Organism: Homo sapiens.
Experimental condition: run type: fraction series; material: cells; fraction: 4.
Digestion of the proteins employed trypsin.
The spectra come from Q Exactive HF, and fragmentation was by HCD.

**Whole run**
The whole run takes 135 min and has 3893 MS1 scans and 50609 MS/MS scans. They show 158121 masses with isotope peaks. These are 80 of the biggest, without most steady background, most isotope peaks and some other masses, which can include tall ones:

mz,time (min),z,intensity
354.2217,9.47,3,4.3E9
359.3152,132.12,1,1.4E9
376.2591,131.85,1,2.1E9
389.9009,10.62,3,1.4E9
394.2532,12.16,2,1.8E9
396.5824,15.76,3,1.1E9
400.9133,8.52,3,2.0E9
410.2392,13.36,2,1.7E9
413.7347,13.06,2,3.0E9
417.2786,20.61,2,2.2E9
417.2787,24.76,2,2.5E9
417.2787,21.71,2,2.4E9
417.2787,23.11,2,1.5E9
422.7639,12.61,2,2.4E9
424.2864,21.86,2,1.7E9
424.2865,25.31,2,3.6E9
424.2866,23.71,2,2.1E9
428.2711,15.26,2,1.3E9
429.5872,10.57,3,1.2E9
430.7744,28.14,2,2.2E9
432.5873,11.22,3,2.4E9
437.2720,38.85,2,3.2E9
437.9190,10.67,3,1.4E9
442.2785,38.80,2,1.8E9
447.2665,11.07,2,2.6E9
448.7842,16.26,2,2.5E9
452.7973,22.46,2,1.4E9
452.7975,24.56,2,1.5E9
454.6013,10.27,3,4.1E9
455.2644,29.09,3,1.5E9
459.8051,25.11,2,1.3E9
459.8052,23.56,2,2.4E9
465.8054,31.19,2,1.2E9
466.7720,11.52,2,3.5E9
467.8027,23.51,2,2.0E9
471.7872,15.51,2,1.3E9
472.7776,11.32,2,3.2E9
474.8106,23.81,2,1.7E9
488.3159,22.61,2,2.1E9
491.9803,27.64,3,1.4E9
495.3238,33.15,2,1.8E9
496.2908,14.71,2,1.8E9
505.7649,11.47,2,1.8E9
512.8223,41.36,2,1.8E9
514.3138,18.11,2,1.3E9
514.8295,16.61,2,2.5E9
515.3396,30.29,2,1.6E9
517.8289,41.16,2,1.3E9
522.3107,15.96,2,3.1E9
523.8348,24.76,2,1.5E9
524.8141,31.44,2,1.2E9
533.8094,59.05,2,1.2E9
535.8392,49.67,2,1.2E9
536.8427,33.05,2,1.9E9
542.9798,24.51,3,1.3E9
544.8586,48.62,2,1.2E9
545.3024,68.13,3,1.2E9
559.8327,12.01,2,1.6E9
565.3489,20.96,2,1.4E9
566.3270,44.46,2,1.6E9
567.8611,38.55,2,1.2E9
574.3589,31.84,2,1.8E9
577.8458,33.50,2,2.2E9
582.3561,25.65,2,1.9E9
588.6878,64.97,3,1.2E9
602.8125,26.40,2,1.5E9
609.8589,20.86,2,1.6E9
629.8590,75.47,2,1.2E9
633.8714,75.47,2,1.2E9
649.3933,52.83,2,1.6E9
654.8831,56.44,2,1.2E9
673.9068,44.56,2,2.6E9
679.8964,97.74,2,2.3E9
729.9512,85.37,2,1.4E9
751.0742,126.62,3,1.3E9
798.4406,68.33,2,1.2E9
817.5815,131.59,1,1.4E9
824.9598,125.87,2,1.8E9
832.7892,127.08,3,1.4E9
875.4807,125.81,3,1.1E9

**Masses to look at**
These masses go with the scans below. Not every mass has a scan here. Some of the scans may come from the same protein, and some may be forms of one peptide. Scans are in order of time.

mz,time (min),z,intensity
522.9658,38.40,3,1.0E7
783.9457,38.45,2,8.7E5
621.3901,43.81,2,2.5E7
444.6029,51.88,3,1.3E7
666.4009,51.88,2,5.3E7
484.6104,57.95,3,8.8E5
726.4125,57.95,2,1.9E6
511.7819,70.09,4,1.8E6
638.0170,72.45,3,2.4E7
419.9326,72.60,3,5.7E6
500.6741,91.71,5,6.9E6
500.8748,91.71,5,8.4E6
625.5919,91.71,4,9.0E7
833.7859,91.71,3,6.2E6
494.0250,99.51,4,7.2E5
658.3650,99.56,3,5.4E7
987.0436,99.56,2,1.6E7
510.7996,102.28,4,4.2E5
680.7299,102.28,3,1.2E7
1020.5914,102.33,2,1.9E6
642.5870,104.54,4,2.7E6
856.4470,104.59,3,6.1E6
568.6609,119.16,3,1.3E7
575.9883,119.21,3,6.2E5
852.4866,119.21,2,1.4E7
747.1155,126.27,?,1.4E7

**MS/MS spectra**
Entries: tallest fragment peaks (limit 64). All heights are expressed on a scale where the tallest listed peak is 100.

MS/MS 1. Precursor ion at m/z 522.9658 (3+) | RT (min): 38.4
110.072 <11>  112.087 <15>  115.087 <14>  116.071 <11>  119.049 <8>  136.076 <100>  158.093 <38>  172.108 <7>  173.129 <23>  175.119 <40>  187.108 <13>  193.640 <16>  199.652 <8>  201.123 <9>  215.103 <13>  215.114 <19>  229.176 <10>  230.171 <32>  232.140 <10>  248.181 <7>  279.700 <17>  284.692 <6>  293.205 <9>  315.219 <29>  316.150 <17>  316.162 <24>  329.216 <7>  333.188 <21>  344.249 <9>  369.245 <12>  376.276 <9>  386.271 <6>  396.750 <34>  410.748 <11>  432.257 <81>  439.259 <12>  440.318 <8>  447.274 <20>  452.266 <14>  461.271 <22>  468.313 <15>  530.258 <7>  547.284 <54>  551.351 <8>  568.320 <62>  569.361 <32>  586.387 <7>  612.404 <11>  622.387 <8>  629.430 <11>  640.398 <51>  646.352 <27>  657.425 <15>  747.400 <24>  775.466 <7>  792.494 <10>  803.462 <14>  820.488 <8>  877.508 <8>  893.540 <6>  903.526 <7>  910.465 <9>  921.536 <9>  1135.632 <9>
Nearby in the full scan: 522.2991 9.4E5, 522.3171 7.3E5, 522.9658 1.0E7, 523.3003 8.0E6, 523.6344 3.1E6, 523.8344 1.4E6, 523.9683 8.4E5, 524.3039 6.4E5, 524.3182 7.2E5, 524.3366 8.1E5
Best candidate: [+229.1629]-RVTAYTVDVTGR
Confidence in the match: confident
Alternative assignments: none
Assigned peaks: {"R-17 immonium": 112.087, "Y immonium": 136.076, "y1-17": 158.093, "int VT-28": 173.129, "y1": 175.119, "int VD-28": 187.108, "b1^2+": 193.640, "int VT": 201.123, "int VD": 215.103, "y2-17": 215.114, "intact tag": 230.171, "y2": 232.140, "b3-18^2+": 284.692, "int TVD": 316.150, "y3-17": 316.162, "b4^2+": 329.216, "y3": 333.188, "b1": 386.271, "b5^2+": 410.748, "y4": 432.257, "b6-18^2+": 452.266, "b6^2+": 461.271, "b2-17": 468.313, "y5-17": 530.258, "y5": 547.284, "b8^2+": 568.320, "b3-17": 569.361, "b3": 586.387, "a4": 629.430, "b4-17": 640.398, "y6": 646.352, "b4": 657.425, "y7": 747.400, "a5": 792.494, "b5-17": 803.462, "b5": 820.488, "a6": 893.540, "b6-18": 903.526, "y8": 910.465, "b6": 921.536, "b8": 1135.632}

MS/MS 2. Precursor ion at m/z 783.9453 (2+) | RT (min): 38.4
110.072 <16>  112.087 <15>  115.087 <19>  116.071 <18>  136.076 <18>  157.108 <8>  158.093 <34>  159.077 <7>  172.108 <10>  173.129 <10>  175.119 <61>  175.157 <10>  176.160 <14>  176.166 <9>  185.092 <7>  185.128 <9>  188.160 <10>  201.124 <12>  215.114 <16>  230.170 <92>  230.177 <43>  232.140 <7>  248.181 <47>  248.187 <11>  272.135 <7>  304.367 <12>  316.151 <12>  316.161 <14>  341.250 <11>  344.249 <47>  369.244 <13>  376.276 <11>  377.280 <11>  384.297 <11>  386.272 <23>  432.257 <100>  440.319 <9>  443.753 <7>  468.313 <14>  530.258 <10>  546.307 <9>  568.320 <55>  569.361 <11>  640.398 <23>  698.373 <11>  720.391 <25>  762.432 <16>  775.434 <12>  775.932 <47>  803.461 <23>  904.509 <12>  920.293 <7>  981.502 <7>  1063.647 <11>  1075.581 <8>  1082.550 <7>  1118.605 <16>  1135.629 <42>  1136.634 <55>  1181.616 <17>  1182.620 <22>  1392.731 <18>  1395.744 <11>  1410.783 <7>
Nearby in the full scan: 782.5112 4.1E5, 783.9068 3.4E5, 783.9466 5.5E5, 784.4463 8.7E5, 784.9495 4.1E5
Same neutral mass as scan 1, in a different charge state and at about the same time. Shared peaks include that scan's b1, b8, b8^2+, y1, y2 and y4.
Best candidate: [+229.1629]-RVTAYTVDVTGR
Confidence in the match: confident
Alternative assignments: none
Assigned peaks: {"R-17 immonium": 112.087, "Y immonium": 136.076, "y1-18": 157.108, "y1-17": 158.093, "int TG": 159.077, "int VT-28": 173.129, "y1": 175.119, "int VT": 201.124, "y2-17": 215.114, "intact tag": 230.170, "y2": 232.140, "int TVD": 316.151, "y3-17": 316.161, "b1": 386.272, "y4": 432.257, "b2-17": 468.313, "y5-17": 530.258, "b8^2+": 568.320, "b3-17": 569.361, "b4-17": 640.398, "prec-17^2+": 775.434, "b5-17": 803.461, "b6-17": 904.509, "y9": 981.502, "y10": 1082.550, "b8-17": 1118.605, "b8": 1135.629, "b8 iso1": 1136.634, "y11": 1181.616, "y11 iso1": 1182.620}

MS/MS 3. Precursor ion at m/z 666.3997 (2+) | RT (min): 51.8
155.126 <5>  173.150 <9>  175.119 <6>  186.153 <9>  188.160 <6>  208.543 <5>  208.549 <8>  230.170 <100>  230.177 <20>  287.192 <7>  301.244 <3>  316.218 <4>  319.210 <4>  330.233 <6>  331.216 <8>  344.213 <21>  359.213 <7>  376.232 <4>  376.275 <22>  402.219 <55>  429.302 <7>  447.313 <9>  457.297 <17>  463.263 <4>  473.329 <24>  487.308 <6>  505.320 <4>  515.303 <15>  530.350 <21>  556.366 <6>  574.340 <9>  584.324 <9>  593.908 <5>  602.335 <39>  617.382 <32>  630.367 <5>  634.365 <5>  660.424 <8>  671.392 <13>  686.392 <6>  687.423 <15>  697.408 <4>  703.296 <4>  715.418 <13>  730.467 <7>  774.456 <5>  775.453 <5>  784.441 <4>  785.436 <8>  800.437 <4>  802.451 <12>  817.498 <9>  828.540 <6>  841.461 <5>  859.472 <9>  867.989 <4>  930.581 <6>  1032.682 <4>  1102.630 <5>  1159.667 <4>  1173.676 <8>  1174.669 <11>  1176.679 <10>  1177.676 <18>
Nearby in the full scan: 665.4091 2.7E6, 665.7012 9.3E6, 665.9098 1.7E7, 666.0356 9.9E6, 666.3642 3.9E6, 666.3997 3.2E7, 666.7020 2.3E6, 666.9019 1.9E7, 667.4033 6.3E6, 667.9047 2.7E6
Best candidate: [+229.1629]-GDISISGPK[+229.1629]
Confidence in the match: confident
Alternative assignments: none
Assigned peaks: {"intact tag": 230.170, "b1": 287.192, "y1": 376.275, "b2": 402.219, "y2": 473.329, "a3": 487.308, "b3": 515.303, "y3": 530.350, "a4": 574.340, "b4-18": 584.324, "b4": 602.335, "y4": 617.382, "a5": 687.423, "b5-18": 697.408, "b5": 715.418, "y5": 730.467, "a6": 774.456, "a6 iso1": 775.453, "b6-18": 784.441, "b6": 802.451, "y6": 817.498, "b7-18": 841.461, "b7": 859.472, "y7": 930.581}

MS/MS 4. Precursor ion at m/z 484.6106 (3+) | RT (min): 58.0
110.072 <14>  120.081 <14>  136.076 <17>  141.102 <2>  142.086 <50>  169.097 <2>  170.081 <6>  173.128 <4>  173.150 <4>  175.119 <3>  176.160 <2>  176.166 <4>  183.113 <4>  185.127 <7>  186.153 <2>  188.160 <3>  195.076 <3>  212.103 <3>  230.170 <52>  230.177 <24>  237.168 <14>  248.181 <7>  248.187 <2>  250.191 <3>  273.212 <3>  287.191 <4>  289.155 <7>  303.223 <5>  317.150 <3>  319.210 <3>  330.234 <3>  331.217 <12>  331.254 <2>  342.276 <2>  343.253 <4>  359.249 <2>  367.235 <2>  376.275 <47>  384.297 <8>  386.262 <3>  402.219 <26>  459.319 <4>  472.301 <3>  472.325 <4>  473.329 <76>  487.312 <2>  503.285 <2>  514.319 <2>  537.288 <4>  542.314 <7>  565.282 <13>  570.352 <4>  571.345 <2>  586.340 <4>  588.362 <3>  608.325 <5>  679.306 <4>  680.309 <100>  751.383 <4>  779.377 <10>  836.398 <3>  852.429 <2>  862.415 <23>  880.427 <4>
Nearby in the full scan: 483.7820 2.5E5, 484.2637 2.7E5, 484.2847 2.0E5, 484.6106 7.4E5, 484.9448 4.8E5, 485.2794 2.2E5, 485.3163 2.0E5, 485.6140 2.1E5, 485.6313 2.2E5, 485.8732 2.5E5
Best candidate: [+229.1629]-GDYDVTVPK[+229.1629]
Confidence in the match: confident
Alternative assignments: none
Assigned peaks: {"Y immonium": 136.076, "intact tag": 230.170, "y2^2+": 237.168, "b1": 287.191, "y1-17": 359.249, "y1": 376.275, "b2": 402.219, "y2": 473.329, "a3": 537.288, "b3": 565.282, "b4": 680.309, "a5": 751.383, "b5": 779.377, "a6": 852.429, "b6-18": 862.415, "b6": 880.427}

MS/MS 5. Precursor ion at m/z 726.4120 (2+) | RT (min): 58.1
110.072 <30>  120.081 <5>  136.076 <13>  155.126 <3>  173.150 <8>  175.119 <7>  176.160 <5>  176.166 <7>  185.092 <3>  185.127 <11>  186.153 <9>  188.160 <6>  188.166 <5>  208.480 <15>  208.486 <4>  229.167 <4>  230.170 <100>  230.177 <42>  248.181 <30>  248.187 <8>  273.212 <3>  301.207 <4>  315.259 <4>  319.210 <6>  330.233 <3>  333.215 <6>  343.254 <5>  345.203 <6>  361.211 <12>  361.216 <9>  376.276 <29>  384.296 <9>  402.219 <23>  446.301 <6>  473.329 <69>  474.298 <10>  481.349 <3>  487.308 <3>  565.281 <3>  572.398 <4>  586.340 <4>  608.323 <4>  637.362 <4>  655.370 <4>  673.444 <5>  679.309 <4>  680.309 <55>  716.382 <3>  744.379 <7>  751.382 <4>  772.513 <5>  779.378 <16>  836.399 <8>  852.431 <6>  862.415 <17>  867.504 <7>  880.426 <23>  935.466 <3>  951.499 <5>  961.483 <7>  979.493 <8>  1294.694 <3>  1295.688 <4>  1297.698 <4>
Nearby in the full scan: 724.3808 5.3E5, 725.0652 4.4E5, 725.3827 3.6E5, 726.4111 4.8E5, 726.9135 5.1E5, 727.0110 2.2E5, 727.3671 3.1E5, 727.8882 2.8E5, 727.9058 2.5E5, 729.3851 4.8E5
Same neutral mass as scan 4, at another charge and at about the same time. The peaks in common include that scan's b2, b3, b4, b5, b6, y1 and y2.
Best candidate: [+229.1629]-GDYDVTVPK[+229.1629]
Confidence in the match: confident
Alternative assignments: none
Assigned peaks: {"Y immonium": 136.076, "intact tag": 230.170, "y1": 376.276, "b2": 402.219, "y2": 473.329, "b3": 565.281, "y3": 572.398, "y4": 673.444, "b4": 680.309, "a5": 751.382, "y5": 772.513, "b5": 779.378, "a6": 852.431, "b6-18": 862.415, "b6": 880.426, "a7": 951.499, "b7-18": 961.483, "b7": 979.493}

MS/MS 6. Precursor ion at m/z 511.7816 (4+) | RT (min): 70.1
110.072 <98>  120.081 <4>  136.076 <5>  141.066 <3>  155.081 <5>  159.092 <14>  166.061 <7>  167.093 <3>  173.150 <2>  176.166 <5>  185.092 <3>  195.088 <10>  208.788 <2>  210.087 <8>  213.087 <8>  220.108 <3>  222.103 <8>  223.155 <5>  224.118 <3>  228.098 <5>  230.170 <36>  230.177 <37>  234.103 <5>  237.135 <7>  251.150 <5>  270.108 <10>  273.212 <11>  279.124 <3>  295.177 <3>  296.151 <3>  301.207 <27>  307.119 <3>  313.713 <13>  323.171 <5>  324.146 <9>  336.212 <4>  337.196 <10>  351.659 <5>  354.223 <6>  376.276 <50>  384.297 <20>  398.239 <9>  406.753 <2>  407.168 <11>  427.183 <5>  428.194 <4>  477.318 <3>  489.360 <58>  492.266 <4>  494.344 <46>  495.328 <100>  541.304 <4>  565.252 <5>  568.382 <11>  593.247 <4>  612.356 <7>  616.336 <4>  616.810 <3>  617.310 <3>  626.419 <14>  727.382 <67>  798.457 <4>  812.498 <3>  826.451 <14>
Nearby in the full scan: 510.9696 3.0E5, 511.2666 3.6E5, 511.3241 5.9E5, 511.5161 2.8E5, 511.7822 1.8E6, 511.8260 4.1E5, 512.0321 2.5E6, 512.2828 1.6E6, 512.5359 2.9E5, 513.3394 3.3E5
Best candidate: [+229.1629]-APDVDVHGPDWHLK[+229.1629]
Confidence in the match: confident
Alternative assignments: none
Assigned peaks: {"H immonium": 110.072, "int GP": 155.081, "W immonium": 159.092, "int HG-28": 167.093, "int PD-28": 185.092, "int HG": 195.088, "int PD": 213.087, "int HL-28": 223.155, "intact tag": 230.170, "int VH": 237.135, "int HL": 251.150, "int GPD": 270.108, "a1": 273.212, "int WH-28": 296.151, "b1": 301.207, "y3^2+": 313.713, "int WH": 324.146, "y1": 376.276, "y4-17^2+": 398.239, "y4^2+": 406.753, "int HGPD": 407.168, "int PDVD": 427.183, "y2": 489.360, "y7^2+": 541.304, "b4": 612.356, "b10^2+": 616.810, "b10^2+ iso1": 617.310, "y3": 626.419, "b5": 727.382, "a6": 798.457, "y4": 812.498, "b6": 826.451}

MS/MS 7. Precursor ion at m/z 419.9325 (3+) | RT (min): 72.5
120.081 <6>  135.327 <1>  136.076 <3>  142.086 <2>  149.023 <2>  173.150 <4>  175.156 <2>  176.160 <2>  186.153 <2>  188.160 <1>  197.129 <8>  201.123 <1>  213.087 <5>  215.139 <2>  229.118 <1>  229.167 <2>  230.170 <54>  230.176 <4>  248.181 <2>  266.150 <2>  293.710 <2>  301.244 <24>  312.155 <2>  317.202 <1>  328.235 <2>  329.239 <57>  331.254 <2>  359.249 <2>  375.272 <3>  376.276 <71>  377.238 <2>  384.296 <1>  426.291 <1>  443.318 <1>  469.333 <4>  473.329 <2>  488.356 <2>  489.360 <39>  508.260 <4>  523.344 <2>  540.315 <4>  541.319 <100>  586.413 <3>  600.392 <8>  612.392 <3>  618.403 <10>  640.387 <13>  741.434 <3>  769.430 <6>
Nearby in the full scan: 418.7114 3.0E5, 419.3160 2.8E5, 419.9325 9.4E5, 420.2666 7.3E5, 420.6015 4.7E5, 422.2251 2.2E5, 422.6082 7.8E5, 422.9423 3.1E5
Best candidate: [+229.1629]-VPDVELK[+229.1629]
Confidence in the match: possible
Alternative assignments: [+229.1629]-VPDVEIK[+229.1629] (possible)
I/L variants: identical fragment masses.
Assigned peaks (best match): {"int VE-28": 201.123, "int PD": 213.087, "int VE": 229.118, "intact tag": 230.170, "a1": 301.244, "int PDV": 312.155, "b1": 329.239, "y1-17": 359.249, "y1": 376.276, "b2": 426.291, "y2": 489.360, "b3": 541.319, "y3-18": 600.392, "a4": 612.392, "y3": 618.403, "b4": 640.387, "a5": 741.434, "b5": 769.430}

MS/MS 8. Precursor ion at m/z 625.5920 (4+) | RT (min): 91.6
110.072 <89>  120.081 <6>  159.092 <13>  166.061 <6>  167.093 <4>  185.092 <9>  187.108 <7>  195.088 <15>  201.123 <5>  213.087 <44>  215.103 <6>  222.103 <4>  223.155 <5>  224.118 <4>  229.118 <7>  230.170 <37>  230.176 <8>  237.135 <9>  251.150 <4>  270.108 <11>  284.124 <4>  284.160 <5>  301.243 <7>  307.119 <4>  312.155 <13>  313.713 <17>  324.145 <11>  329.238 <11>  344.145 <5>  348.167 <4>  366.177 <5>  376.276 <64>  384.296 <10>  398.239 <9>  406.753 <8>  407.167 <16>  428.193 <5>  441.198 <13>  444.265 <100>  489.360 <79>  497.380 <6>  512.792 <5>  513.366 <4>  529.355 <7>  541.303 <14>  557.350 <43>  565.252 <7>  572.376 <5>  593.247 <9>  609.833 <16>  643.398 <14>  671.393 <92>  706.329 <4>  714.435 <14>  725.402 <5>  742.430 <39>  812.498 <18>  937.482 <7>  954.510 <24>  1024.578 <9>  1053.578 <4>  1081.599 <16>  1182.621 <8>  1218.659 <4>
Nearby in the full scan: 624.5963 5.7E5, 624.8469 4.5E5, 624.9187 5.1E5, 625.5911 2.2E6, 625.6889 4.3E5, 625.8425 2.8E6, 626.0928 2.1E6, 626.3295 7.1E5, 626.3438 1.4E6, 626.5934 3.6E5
Best candidate: [+229.1629]-VDINAPDVEVHGPDWHLK[+229.1629]
Confidence in the match: confident
Alternative assignments: none
Assigned peaks: {"H immonium": 110.072, "W immonium": 159.092, "int HG-28": 167.093, "int PD-28": 185.092, "int DV-28": 187.108, "int HG": 195.088, "int DI-28": 201.123, "int PD": 213.087, "int DV": 215.103, "int HL-28": 223.155, "int DI": 229.118, "intact tag": 230.170, "int VH": 237.135, "int HL": 251.150, "int GPD": 270.108, "int APD": 284.124, "a1": 301.243, "int PDV": 312.155, "y3^2+": 313.713, "int WH": 324.145, "b1": 329.238, "int DVE": 344.145, "int EVH-18": 348.167, "int EVH": 366.177, "y1": 376.276, "y4-17^2+": 398.239, "y4^2+": 406.753, "int HGPD": 407.167, "int PDVE": 441.198, "b2": 444.265, "y2": 489.360, "y6^2+": 512.792, "a3": 529.355, "y7^2+": 541.303, "b3": 557.350, "y8^2+": 609.833, "a4": 643.398, "b4": 671.393, "a5": 714.435, "b5-17": 725.402, "b5": 742.430, "y4": 812.498, "b7": 954.510, "y6": 1024.578, "b8": 1053.578, "y7": 1081.599, "b9": 1182.621, "y8": 1218.659}

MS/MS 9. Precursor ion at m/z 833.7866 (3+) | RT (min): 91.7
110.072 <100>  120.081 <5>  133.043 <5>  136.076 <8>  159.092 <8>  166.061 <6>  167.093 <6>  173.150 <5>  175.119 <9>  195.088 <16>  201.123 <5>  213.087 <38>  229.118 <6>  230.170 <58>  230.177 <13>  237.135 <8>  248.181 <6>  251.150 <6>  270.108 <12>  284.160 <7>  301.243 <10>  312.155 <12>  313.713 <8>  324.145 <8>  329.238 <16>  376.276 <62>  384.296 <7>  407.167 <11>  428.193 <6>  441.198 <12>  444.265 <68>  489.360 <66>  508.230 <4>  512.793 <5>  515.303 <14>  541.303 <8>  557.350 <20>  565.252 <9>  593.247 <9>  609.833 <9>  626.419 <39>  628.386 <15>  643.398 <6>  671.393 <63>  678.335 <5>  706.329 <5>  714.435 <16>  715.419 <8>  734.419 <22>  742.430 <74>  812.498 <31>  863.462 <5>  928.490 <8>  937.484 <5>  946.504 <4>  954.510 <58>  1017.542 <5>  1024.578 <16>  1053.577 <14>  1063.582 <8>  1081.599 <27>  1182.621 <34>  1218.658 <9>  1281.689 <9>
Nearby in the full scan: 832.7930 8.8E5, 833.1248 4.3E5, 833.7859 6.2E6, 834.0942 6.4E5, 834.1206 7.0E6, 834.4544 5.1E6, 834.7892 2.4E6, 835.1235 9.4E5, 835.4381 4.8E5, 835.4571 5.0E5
The same neutral mass as scan 8, in a different charge state and at about the same time. Recurring here: that scan's y3^2+, y4, y6, y6^2+, y7, y7^2+, y8 and y8^2+.
Best candidate: [+229.1629]-VDINAPDVEVHGPDWHLK[+229.1629]
Confidence in the match: confident
Alternative assignments: none
Assigned peaks: {"H immonium": 110.072, "W immonium": 159.092, "int HG-28": 167.093, "int HG": 195.088, "int DI-28": 201.123, "int PD": 213.087, "int DI": 229.118, "intact tag": 230.170, "int VH": 237.135, "int HL": 251.150, "int GPD": 270.108, "a1": 301.243, "int PDV": 312.155, "y3^2+": 313.713, "int WH": 324.145, "b1": 329.238, "y1": 376.276, "int HGPD": 407.167, "int PDVE": 441.198, "b2": 444.265, "y2": 489.360, "y6^2+": 512.793, "y7^2+": 541.303, "b3": 557.350, "y8^2+": 609.833, "y3": 626.419, "a4": 643.398, "b4": 671.393, "a5": 714.435, "b5": 742.430, "y4": 812.498, "b7": 954.510, "y6": 1024.578, "b8": 1053.577, "y7-18": 1063.582, "y7": 1081.599, "b9": 1182.621, "y8": 1218.658, "b10": 1281.689}

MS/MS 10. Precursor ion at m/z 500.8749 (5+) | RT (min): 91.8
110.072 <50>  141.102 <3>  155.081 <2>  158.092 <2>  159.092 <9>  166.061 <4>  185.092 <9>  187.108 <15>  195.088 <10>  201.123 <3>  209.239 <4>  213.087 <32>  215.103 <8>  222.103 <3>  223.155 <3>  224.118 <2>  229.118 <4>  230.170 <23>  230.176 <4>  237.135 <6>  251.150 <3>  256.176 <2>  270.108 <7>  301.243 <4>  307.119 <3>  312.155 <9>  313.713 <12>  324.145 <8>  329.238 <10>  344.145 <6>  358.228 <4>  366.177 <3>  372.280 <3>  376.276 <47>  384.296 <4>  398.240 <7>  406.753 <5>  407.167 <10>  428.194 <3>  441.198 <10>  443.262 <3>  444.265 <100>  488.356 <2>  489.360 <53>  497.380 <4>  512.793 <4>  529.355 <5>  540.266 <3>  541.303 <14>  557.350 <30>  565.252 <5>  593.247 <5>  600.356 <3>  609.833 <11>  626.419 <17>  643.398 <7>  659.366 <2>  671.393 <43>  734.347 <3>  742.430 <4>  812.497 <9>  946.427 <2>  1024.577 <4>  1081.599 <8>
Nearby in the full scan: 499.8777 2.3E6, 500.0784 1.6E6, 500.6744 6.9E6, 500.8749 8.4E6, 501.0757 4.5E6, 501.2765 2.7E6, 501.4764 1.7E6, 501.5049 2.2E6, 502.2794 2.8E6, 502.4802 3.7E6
Best candidate: [+229.1629]-VDINAPDVEVHGPDWHLK[+229.1629] isolated at M+1
Confidence in the match: confident
Alternative assignments: none
Assigned peaks: {"H immonium": 110.072, "int GP": 155.081, "W immonium": 159.092, "int PD-28": 185.092, "int DV-28": 187.108, "int HG": 195.088, "int DI-28": 201.123, "int PD": 213.087, "int DV": 215.103, "int HL-28": 223.155, "int DI": 229.118, "intact tag": 230.170, "int VH": 237.135, "int HL": 251.150, "int GPD": 270.108, "a1": 301.243, "int PDV": 312.155, "y3^2+": 313.713, "int WH": 324.145, "b1": 329.238, "int DVE": 344.145, "int EVH": 366.177, "y1": 376.276, "y4-17^2+": 398.240, "y4^2+": 406.753, "int HGPD": 407.167, "int PDVE": 441.198, "b2": 444.265, "y2": 489.360, "y6^2+": 512.793, "a3": 529.355, "int PDVEV": 540.266, "y7^2+": 541.303, "b3": 557.350, "y8^2+": 609.833, "y3": 626.419, "a4": 643.398, "y9^2+": 659.366, "b4": 671.393, "b5": 742.430, "y4": 812.497, "y6": 1024.577, "y7": 1081.599}

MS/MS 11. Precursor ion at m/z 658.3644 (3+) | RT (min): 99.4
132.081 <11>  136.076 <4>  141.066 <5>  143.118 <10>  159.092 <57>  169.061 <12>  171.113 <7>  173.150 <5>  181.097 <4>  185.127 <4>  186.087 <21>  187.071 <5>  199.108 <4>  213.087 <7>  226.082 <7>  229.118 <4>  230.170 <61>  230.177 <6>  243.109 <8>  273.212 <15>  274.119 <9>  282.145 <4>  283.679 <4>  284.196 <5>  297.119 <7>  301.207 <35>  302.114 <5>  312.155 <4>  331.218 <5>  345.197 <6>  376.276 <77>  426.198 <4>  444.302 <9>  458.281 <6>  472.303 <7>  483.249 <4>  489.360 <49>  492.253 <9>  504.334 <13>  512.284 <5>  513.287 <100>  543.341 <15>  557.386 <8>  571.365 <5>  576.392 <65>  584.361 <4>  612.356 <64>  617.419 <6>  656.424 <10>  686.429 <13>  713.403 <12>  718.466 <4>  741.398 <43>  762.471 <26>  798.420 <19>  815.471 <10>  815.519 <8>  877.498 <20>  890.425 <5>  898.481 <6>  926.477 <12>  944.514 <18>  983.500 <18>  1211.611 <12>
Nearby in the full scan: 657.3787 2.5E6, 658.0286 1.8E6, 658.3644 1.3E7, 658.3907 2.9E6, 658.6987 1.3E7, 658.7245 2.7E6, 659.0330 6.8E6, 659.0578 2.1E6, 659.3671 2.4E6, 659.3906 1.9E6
Best candidate: [+229.1629]-APDVEGQGLDWSLK[+229.1629]
Confidence in the match: confident
Alternative assignments: none
Assigned peaks: {"int GL-28": 143.118, "W immonium": 159.092, "int EG-18": 169.061, "int GL": 171.113, "int GQ": 186.087, "int EG": 187.071, "int PD": 213.087, "int VE": 229.118, "intact tag": 230.170, "int GQG": 243.109, "a1": 273.212, "int WS": 274.119, "b1": 301.207, "int DW": 302.114, "int PDV": 312.155, "y1": 376.276, "y2": 489.360, "b3": 513.287, "y3": 576.392, "a4": 584.361, "b4": 612.356, "a5": 713.403, "b5": 741.398, "y4": 762.471, "b6": 798.420, "y5": 877.498, "a7": 898.481, "b7": 926.477, "b8": 983.500, "b10": 1211.611}

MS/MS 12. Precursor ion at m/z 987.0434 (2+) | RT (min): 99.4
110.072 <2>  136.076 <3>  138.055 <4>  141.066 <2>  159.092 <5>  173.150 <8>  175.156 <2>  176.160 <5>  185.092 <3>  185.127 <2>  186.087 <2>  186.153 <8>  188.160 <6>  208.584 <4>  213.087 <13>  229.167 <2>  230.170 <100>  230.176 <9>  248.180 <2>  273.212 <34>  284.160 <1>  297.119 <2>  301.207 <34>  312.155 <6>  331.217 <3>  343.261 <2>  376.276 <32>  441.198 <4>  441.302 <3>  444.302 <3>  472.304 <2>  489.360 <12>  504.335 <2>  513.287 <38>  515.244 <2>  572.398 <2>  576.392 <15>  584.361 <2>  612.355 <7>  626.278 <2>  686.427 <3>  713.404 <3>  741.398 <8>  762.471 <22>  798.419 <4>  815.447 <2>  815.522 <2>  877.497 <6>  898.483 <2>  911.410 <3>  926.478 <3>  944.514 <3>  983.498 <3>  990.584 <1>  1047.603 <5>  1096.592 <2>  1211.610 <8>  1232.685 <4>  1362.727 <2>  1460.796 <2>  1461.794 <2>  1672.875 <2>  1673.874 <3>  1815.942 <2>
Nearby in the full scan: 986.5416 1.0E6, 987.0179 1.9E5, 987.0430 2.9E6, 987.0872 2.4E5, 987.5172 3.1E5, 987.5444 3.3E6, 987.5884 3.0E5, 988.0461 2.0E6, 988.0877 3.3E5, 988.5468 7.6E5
The same neutral mass as scan 11, in a different charge state and at about the same time. Shared peaks include scan 11's b7, b8, b10, y1, y2, y3, y4 and y5.
Best candidate: [+229.1629]-APDVEGQGLDWSLK[+229.1629]
Confidence in the match: confident
Alternative assignments: none
Assigned peaks: {"W immonium": 159.092, "int PD-28": 185.092, "int GQ": 186.087, "int PD": 213.087, "intact tag": 230.170, "a1": 273.212, "b1": 301.207, "int PDV": 312.155, "y1": 376.276, "int PDVE": 441.198, "y2": 489.360, "b3": 513.287, "y3": 576.392, "a4": 584.361, "b4": 612.355, "int PDVEGQ": 626.278, "a5": 713.404, "b5": 741.398, "y4": 762.471, "b6": 798.419, "y5": 877.497, "a7": 898.483, "b7": 926.478, "b8": 983.498, "y6": 990.584, "y7": 1047.603, "b9": 1096.592, "b10": 1211.610, "y9": 1232.685, "y11": 1460.796, "y11 iso1": 1461.794, "y13": 1672.875, "y13 iso1": 1673.874}

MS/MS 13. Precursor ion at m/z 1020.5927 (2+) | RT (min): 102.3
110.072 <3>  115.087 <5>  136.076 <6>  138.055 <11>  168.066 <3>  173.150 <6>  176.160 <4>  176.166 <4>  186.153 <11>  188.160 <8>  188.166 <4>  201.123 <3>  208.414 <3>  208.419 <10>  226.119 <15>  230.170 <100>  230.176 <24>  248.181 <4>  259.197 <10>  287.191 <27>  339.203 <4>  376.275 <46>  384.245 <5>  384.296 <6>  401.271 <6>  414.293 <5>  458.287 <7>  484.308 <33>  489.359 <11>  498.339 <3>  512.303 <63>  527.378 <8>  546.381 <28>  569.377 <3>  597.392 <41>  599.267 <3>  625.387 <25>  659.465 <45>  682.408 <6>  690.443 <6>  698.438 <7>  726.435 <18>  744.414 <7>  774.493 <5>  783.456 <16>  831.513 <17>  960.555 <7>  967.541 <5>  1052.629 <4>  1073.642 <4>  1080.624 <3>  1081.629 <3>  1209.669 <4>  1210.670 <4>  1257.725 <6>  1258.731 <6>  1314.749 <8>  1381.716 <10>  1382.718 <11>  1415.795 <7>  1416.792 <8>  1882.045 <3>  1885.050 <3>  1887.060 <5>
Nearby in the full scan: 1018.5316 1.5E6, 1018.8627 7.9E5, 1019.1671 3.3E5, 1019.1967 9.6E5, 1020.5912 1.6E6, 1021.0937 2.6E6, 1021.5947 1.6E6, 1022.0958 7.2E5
Best candidate: [+229.1629]-GPQITGPSLEGDLGLK[+229.1629]
Confidence in the match: confident
Alternative assignments: none
Assigned peaks: {"int SL": 201.123, "int PQ": 226.119, "intact tag": 230.170, "a1": 259.197, "b1": 287.191, "int PQI": 339.203, "y1": 376.275, "b2": 384.245, "a3": 484.308, "y2": 489.359, "b3": 512.303, "y3": 546.381, "a4": 597.392, "int PSLEGD": 599.267, "b4": 625.387, "y4": 659.465, "a5": 698.438, "b5": 726.435, "y5": 774.493, "b6": 783.456, "y6": 831.513, "y7": 960.555, "b8": 967.541, "a9": 1052.629, "y8": 1073.642, "b9": 1080.624, "b9 iso1": 1081.629, "b10": 1209.669, "b10 iso1": 1210.670, "y10": 1257.725, "y10 iso1": 1258.731, "y11": 1314.749, "b12": 1381.716, "b12 iso1": 1382.718, "y12": 1415.795, "y12 iso1": 1416.792}

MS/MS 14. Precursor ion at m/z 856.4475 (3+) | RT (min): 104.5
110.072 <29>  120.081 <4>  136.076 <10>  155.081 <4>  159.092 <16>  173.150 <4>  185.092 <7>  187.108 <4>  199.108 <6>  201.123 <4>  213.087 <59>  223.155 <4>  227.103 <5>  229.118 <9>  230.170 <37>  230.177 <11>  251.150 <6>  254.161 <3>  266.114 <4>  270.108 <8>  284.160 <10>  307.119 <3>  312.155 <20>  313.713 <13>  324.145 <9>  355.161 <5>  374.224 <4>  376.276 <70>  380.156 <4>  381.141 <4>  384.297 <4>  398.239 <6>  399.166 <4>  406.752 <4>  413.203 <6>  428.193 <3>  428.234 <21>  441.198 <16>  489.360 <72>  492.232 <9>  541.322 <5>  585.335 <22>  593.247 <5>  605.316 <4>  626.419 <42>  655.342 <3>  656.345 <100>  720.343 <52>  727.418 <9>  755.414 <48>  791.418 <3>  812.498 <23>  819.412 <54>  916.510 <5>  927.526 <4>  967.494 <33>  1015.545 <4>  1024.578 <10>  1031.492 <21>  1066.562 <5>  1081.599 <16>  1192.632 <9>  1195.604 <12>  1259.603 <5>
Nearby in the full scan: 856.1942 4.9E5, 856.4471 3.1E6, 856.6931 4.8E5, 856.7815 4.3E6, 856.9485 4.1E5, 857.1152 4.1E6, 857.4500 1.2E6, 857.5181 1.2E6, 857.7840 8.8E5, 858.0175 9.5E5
Best candidate: [+229.1629]-M[+15.9949]DIDVPDVEVQGPDWHLK[+229.1629]
Confidence in the match: confident
Alternative assignments: none
Assigned peaks: {"H immonium": 110.072, "int GP": 155.081, "W immonium": 159.092, "int PD-28": 185.092, "int DI-28": 201.123, "int PD": 213.087, "int HL-28": 223.155, "int DI": 229.118, "intact tag": 230.170, "int HL": 251.150, "int GPD": 270.108, "int DVP": 312.155, "y3^2+": 313.713, "int WH": 324.145, "y1": 376.276, "y4-17^2+": 398.239, "int PDW": 399.166, "y4^2+": 406.752, "b2-64": 428.234, "int PDVE": 441.198, "y2": 489.360, "b2": 492.232, "b3-64": 541.322, "b3": 605.316, "y3": 626.419, "b4-64": 656.345, "b4": 720.343, "b5-64": 755.414, "a5": 791.418, "y4": 812.498, "b5": 819.412, "y5": 927.526, "b7-64": 967.494, "y6": 1024.578, "b7": 1031.492, "b8-64": 1066.562, "y7": 1081.599, "y8-17": 1192.632, "b9-64": 1195.604, "b9": 1259.603}

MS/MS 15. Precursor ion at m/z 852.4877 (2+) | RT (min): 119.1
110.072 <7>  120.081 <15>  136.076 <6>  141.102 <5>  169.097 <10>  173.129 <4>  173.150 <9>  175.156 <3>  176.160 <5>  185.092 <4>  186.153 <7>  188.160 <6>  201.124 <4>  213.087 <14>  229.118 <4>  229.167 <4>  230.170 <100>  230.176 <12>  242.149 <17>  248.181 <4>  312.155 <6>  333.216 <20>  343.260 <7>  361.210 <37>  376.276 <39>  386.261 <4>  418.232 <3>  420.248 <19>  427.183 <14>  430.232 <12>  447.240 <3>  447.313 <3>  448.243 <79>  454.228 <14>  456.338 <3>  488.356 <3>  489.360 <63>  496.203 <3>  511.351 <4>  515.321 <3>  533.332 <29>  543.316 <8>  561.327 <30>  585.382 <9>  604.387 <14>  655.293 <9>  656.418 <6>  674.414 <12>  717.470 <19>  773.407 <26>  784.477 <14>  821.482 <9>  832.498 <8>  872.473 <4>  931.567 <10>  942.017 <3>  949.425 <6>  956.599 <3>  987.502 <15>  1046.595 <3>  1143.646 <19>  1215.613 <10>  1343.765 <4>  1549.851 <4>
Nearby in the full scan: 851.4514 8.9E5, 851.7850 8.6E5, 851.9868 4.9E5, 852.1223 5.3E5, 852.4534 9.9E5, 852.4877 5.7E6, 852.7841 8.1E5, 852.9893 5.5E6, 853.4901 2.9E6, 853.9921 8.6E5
Best candidate: [+229.1629]-MSLPDVDLDLK[+229.1629]
Confidence in the match: confident
Alternative assignments: none
Assigned peaks: {"int SL-28": 173.129, "int PD-28": 185.092, "int SL": 201.124, "int PD": 213.087, "int DL": 229.118, "intact tag": 230.170, "int PDV": 312.155, "a1": 333.216, "b1": 361.210, "y1": 376.276, "a2": 420.248, "int PDVD": 427.183, "b2-18": 430.232, "b2": 448.243, "y2": 489.360, "a3": 533.332, "b3-18": 543.316, "b3": 561.327, "y3": 604.387, "int PDVDLD": 655.293, "y4": 717.470, "b5": 773.407, "y5": 832.498, "b6": 872.473, "y6": 931.567, "b7": 987.502, "y7": 1046.595, "y8": 1143.646, "b9": 1215.613, "y10": 1343.765}

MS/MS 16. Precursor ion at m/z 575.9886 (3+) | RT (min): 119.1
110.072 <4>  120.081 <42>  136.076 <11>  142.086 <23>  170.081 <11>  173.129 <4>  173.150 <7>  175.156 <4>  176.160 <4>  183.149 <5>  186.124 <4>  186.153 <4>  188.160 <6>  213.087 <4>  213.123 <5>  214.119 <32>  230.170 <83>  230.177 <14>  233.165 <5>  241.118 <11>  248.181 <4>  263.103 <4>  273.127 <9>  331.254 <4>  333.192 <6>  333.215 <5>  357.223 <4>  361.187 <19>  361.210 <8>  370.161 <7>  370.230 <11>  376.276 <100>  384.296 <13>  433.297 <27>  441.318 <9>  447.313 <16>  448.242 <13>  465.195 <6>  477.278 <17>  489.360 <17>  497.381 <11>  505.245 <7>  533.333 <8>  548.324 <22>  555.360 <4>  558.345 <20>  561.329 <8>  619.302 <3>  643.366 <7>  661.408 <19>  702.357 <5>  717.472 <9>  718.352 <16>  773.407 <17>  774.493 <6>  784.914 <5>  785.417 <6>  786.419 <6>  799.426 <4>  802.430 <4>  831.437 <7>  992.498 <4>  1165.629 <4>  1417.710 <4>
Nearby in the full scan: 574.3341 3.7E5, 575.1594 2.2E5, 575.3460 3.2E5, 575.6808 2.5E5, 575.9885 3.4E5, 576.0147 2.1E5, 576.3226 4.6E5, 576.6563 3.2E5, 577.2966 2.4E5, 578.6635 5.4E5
Relative to scan 15, this peptide measures about 21.98 Da heavier. The peaks in common include scan 15's b1, b2, b3, b5, y1 and y2. Shifted by that mass: scan 15's y8 to 1165.629.
Best candidate: [+229.1629]-MSLPDVDLDLK[+229.1629], carrying a sodium ion in place of a proton (+21.982 Da) at an undetermined site
Confidence in the match: probable
Alternative assignments: none
Assigned peaks: {"intact tag": 230.170, "a1": 333.215, "b1": 361.210, "y4^2+": 370.230, "y1": 376.276, "b2": 448.242, "int VDLD[+21.9819]": 465.195, "y6^2+": 477.278, "y2": 489.360, "a3": 533.333, "b3": 561.329, "b5": 773.407, "y8": 1165.629}

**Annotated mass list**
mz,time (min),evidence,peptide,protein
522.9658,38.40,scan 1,[+229.1629]-RVTAYTVDVTGR,AHNAK
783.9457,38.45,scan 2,[+229.1629]-RVTAYTVDVTGR,AHNAK
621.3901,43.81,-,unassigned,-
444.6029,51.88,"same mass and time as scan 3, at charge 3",[+229.1629]-GDISISGPK[+229.1629],AHNAK
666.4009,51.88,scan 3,[+229.1629]-GDISISGPK[+229.1629],AHNAK
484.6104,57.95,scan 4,[+229.1629]-GDYDVTVPK[+229.1629],AHNAK
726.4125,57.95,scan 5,[+229.1629]-GDYDVTVPK[+229.1629],AHNAK
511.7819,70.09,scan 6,[+229.1629]-APDVDVHGPDWHLK[+229.1629],AHNAK
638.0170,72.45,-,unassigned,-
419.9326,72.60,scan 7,[+229.1629]-VPDVELK[+229.1629] (I or L uncertain),AHNAK
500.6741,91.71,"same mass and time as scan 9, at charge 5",[+229.1629]-VDINAPDVEVHGPDWHLK[+229.1629],AHNAK
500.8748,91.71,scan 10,[+229.1629]-VDINAPDVEVHGPDWHLK[+229.1629] isolated at M+1,AHNAK
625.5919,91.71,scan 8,[+229.1629]-VDINAPDVEVHGPDWHLK[+229.1629],AHNAK
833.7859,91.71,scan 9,[+229.1629]-VDINAPDVEVHGPDWHLK[+229.1629],AHNAK
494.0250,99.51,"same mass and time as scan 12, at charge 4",[+229.1629]-APDVEGQGLDWSLK[+229.1629],AHNAK
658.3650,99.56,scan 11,[+229.1629]-APDVEGQGLDWSLK[+229.1629],AHNAK
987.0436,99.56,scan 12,[+229.1629]-APDVEGQGLDWSLK[+229.1629],AHNAK
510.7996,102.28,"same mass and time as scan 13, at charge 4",[+229.1629]-GPQITGPSLEGDLGLK[+229.1629],AHNAK
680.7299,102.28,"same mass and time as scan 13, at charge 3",[+229.1629]-GPQITGPSLEGDLGLK[+229.1629],AHNAK
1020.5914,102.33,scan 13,[+229.1629]-GPQITGPSLEGDLGLK[+229.1629],AHNAK
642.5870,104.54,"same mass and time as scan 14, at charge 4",[+229.1629]-M[+15.9949]DIDVPDVEVQGPDWHLK[+229.1629],AHNAK
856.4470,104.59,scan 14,[+229.1629]-M[+15.9949]DIDVPDVEVQGPDWHLK[+229.1629],AHNAK
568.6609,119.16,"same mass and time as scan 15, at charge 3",[+229.1629]-MSLPDVDLDLK[+229.1629],AHNAK
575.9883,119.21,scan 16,[+229.1629]-MSLPDVDLDLK[+229.1629] + a sodium ion in place of a proton (+21.982 Da) (site open),AHNAK
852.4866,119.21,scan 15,[+229.1629]-MSLPDVDLDLK[+229.1629],AHNAK
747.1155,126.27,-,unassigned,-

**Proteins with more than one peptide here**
- Scans 1, 2, 3, 4, 5, 6, 7, 8, 9, 10, 11, 12, 13, 14, 15 and 16: 10 peptides of Neuroblast differentiation-associated protein AHNAK (AHNAK, Q09666). These scans cover residues 156-167, 372-387, 655-663, 735-748, 849-855, 859-876, 1067-1077, 1112-1125, 1467-1475 and 1492-1509 of its 5890 residues.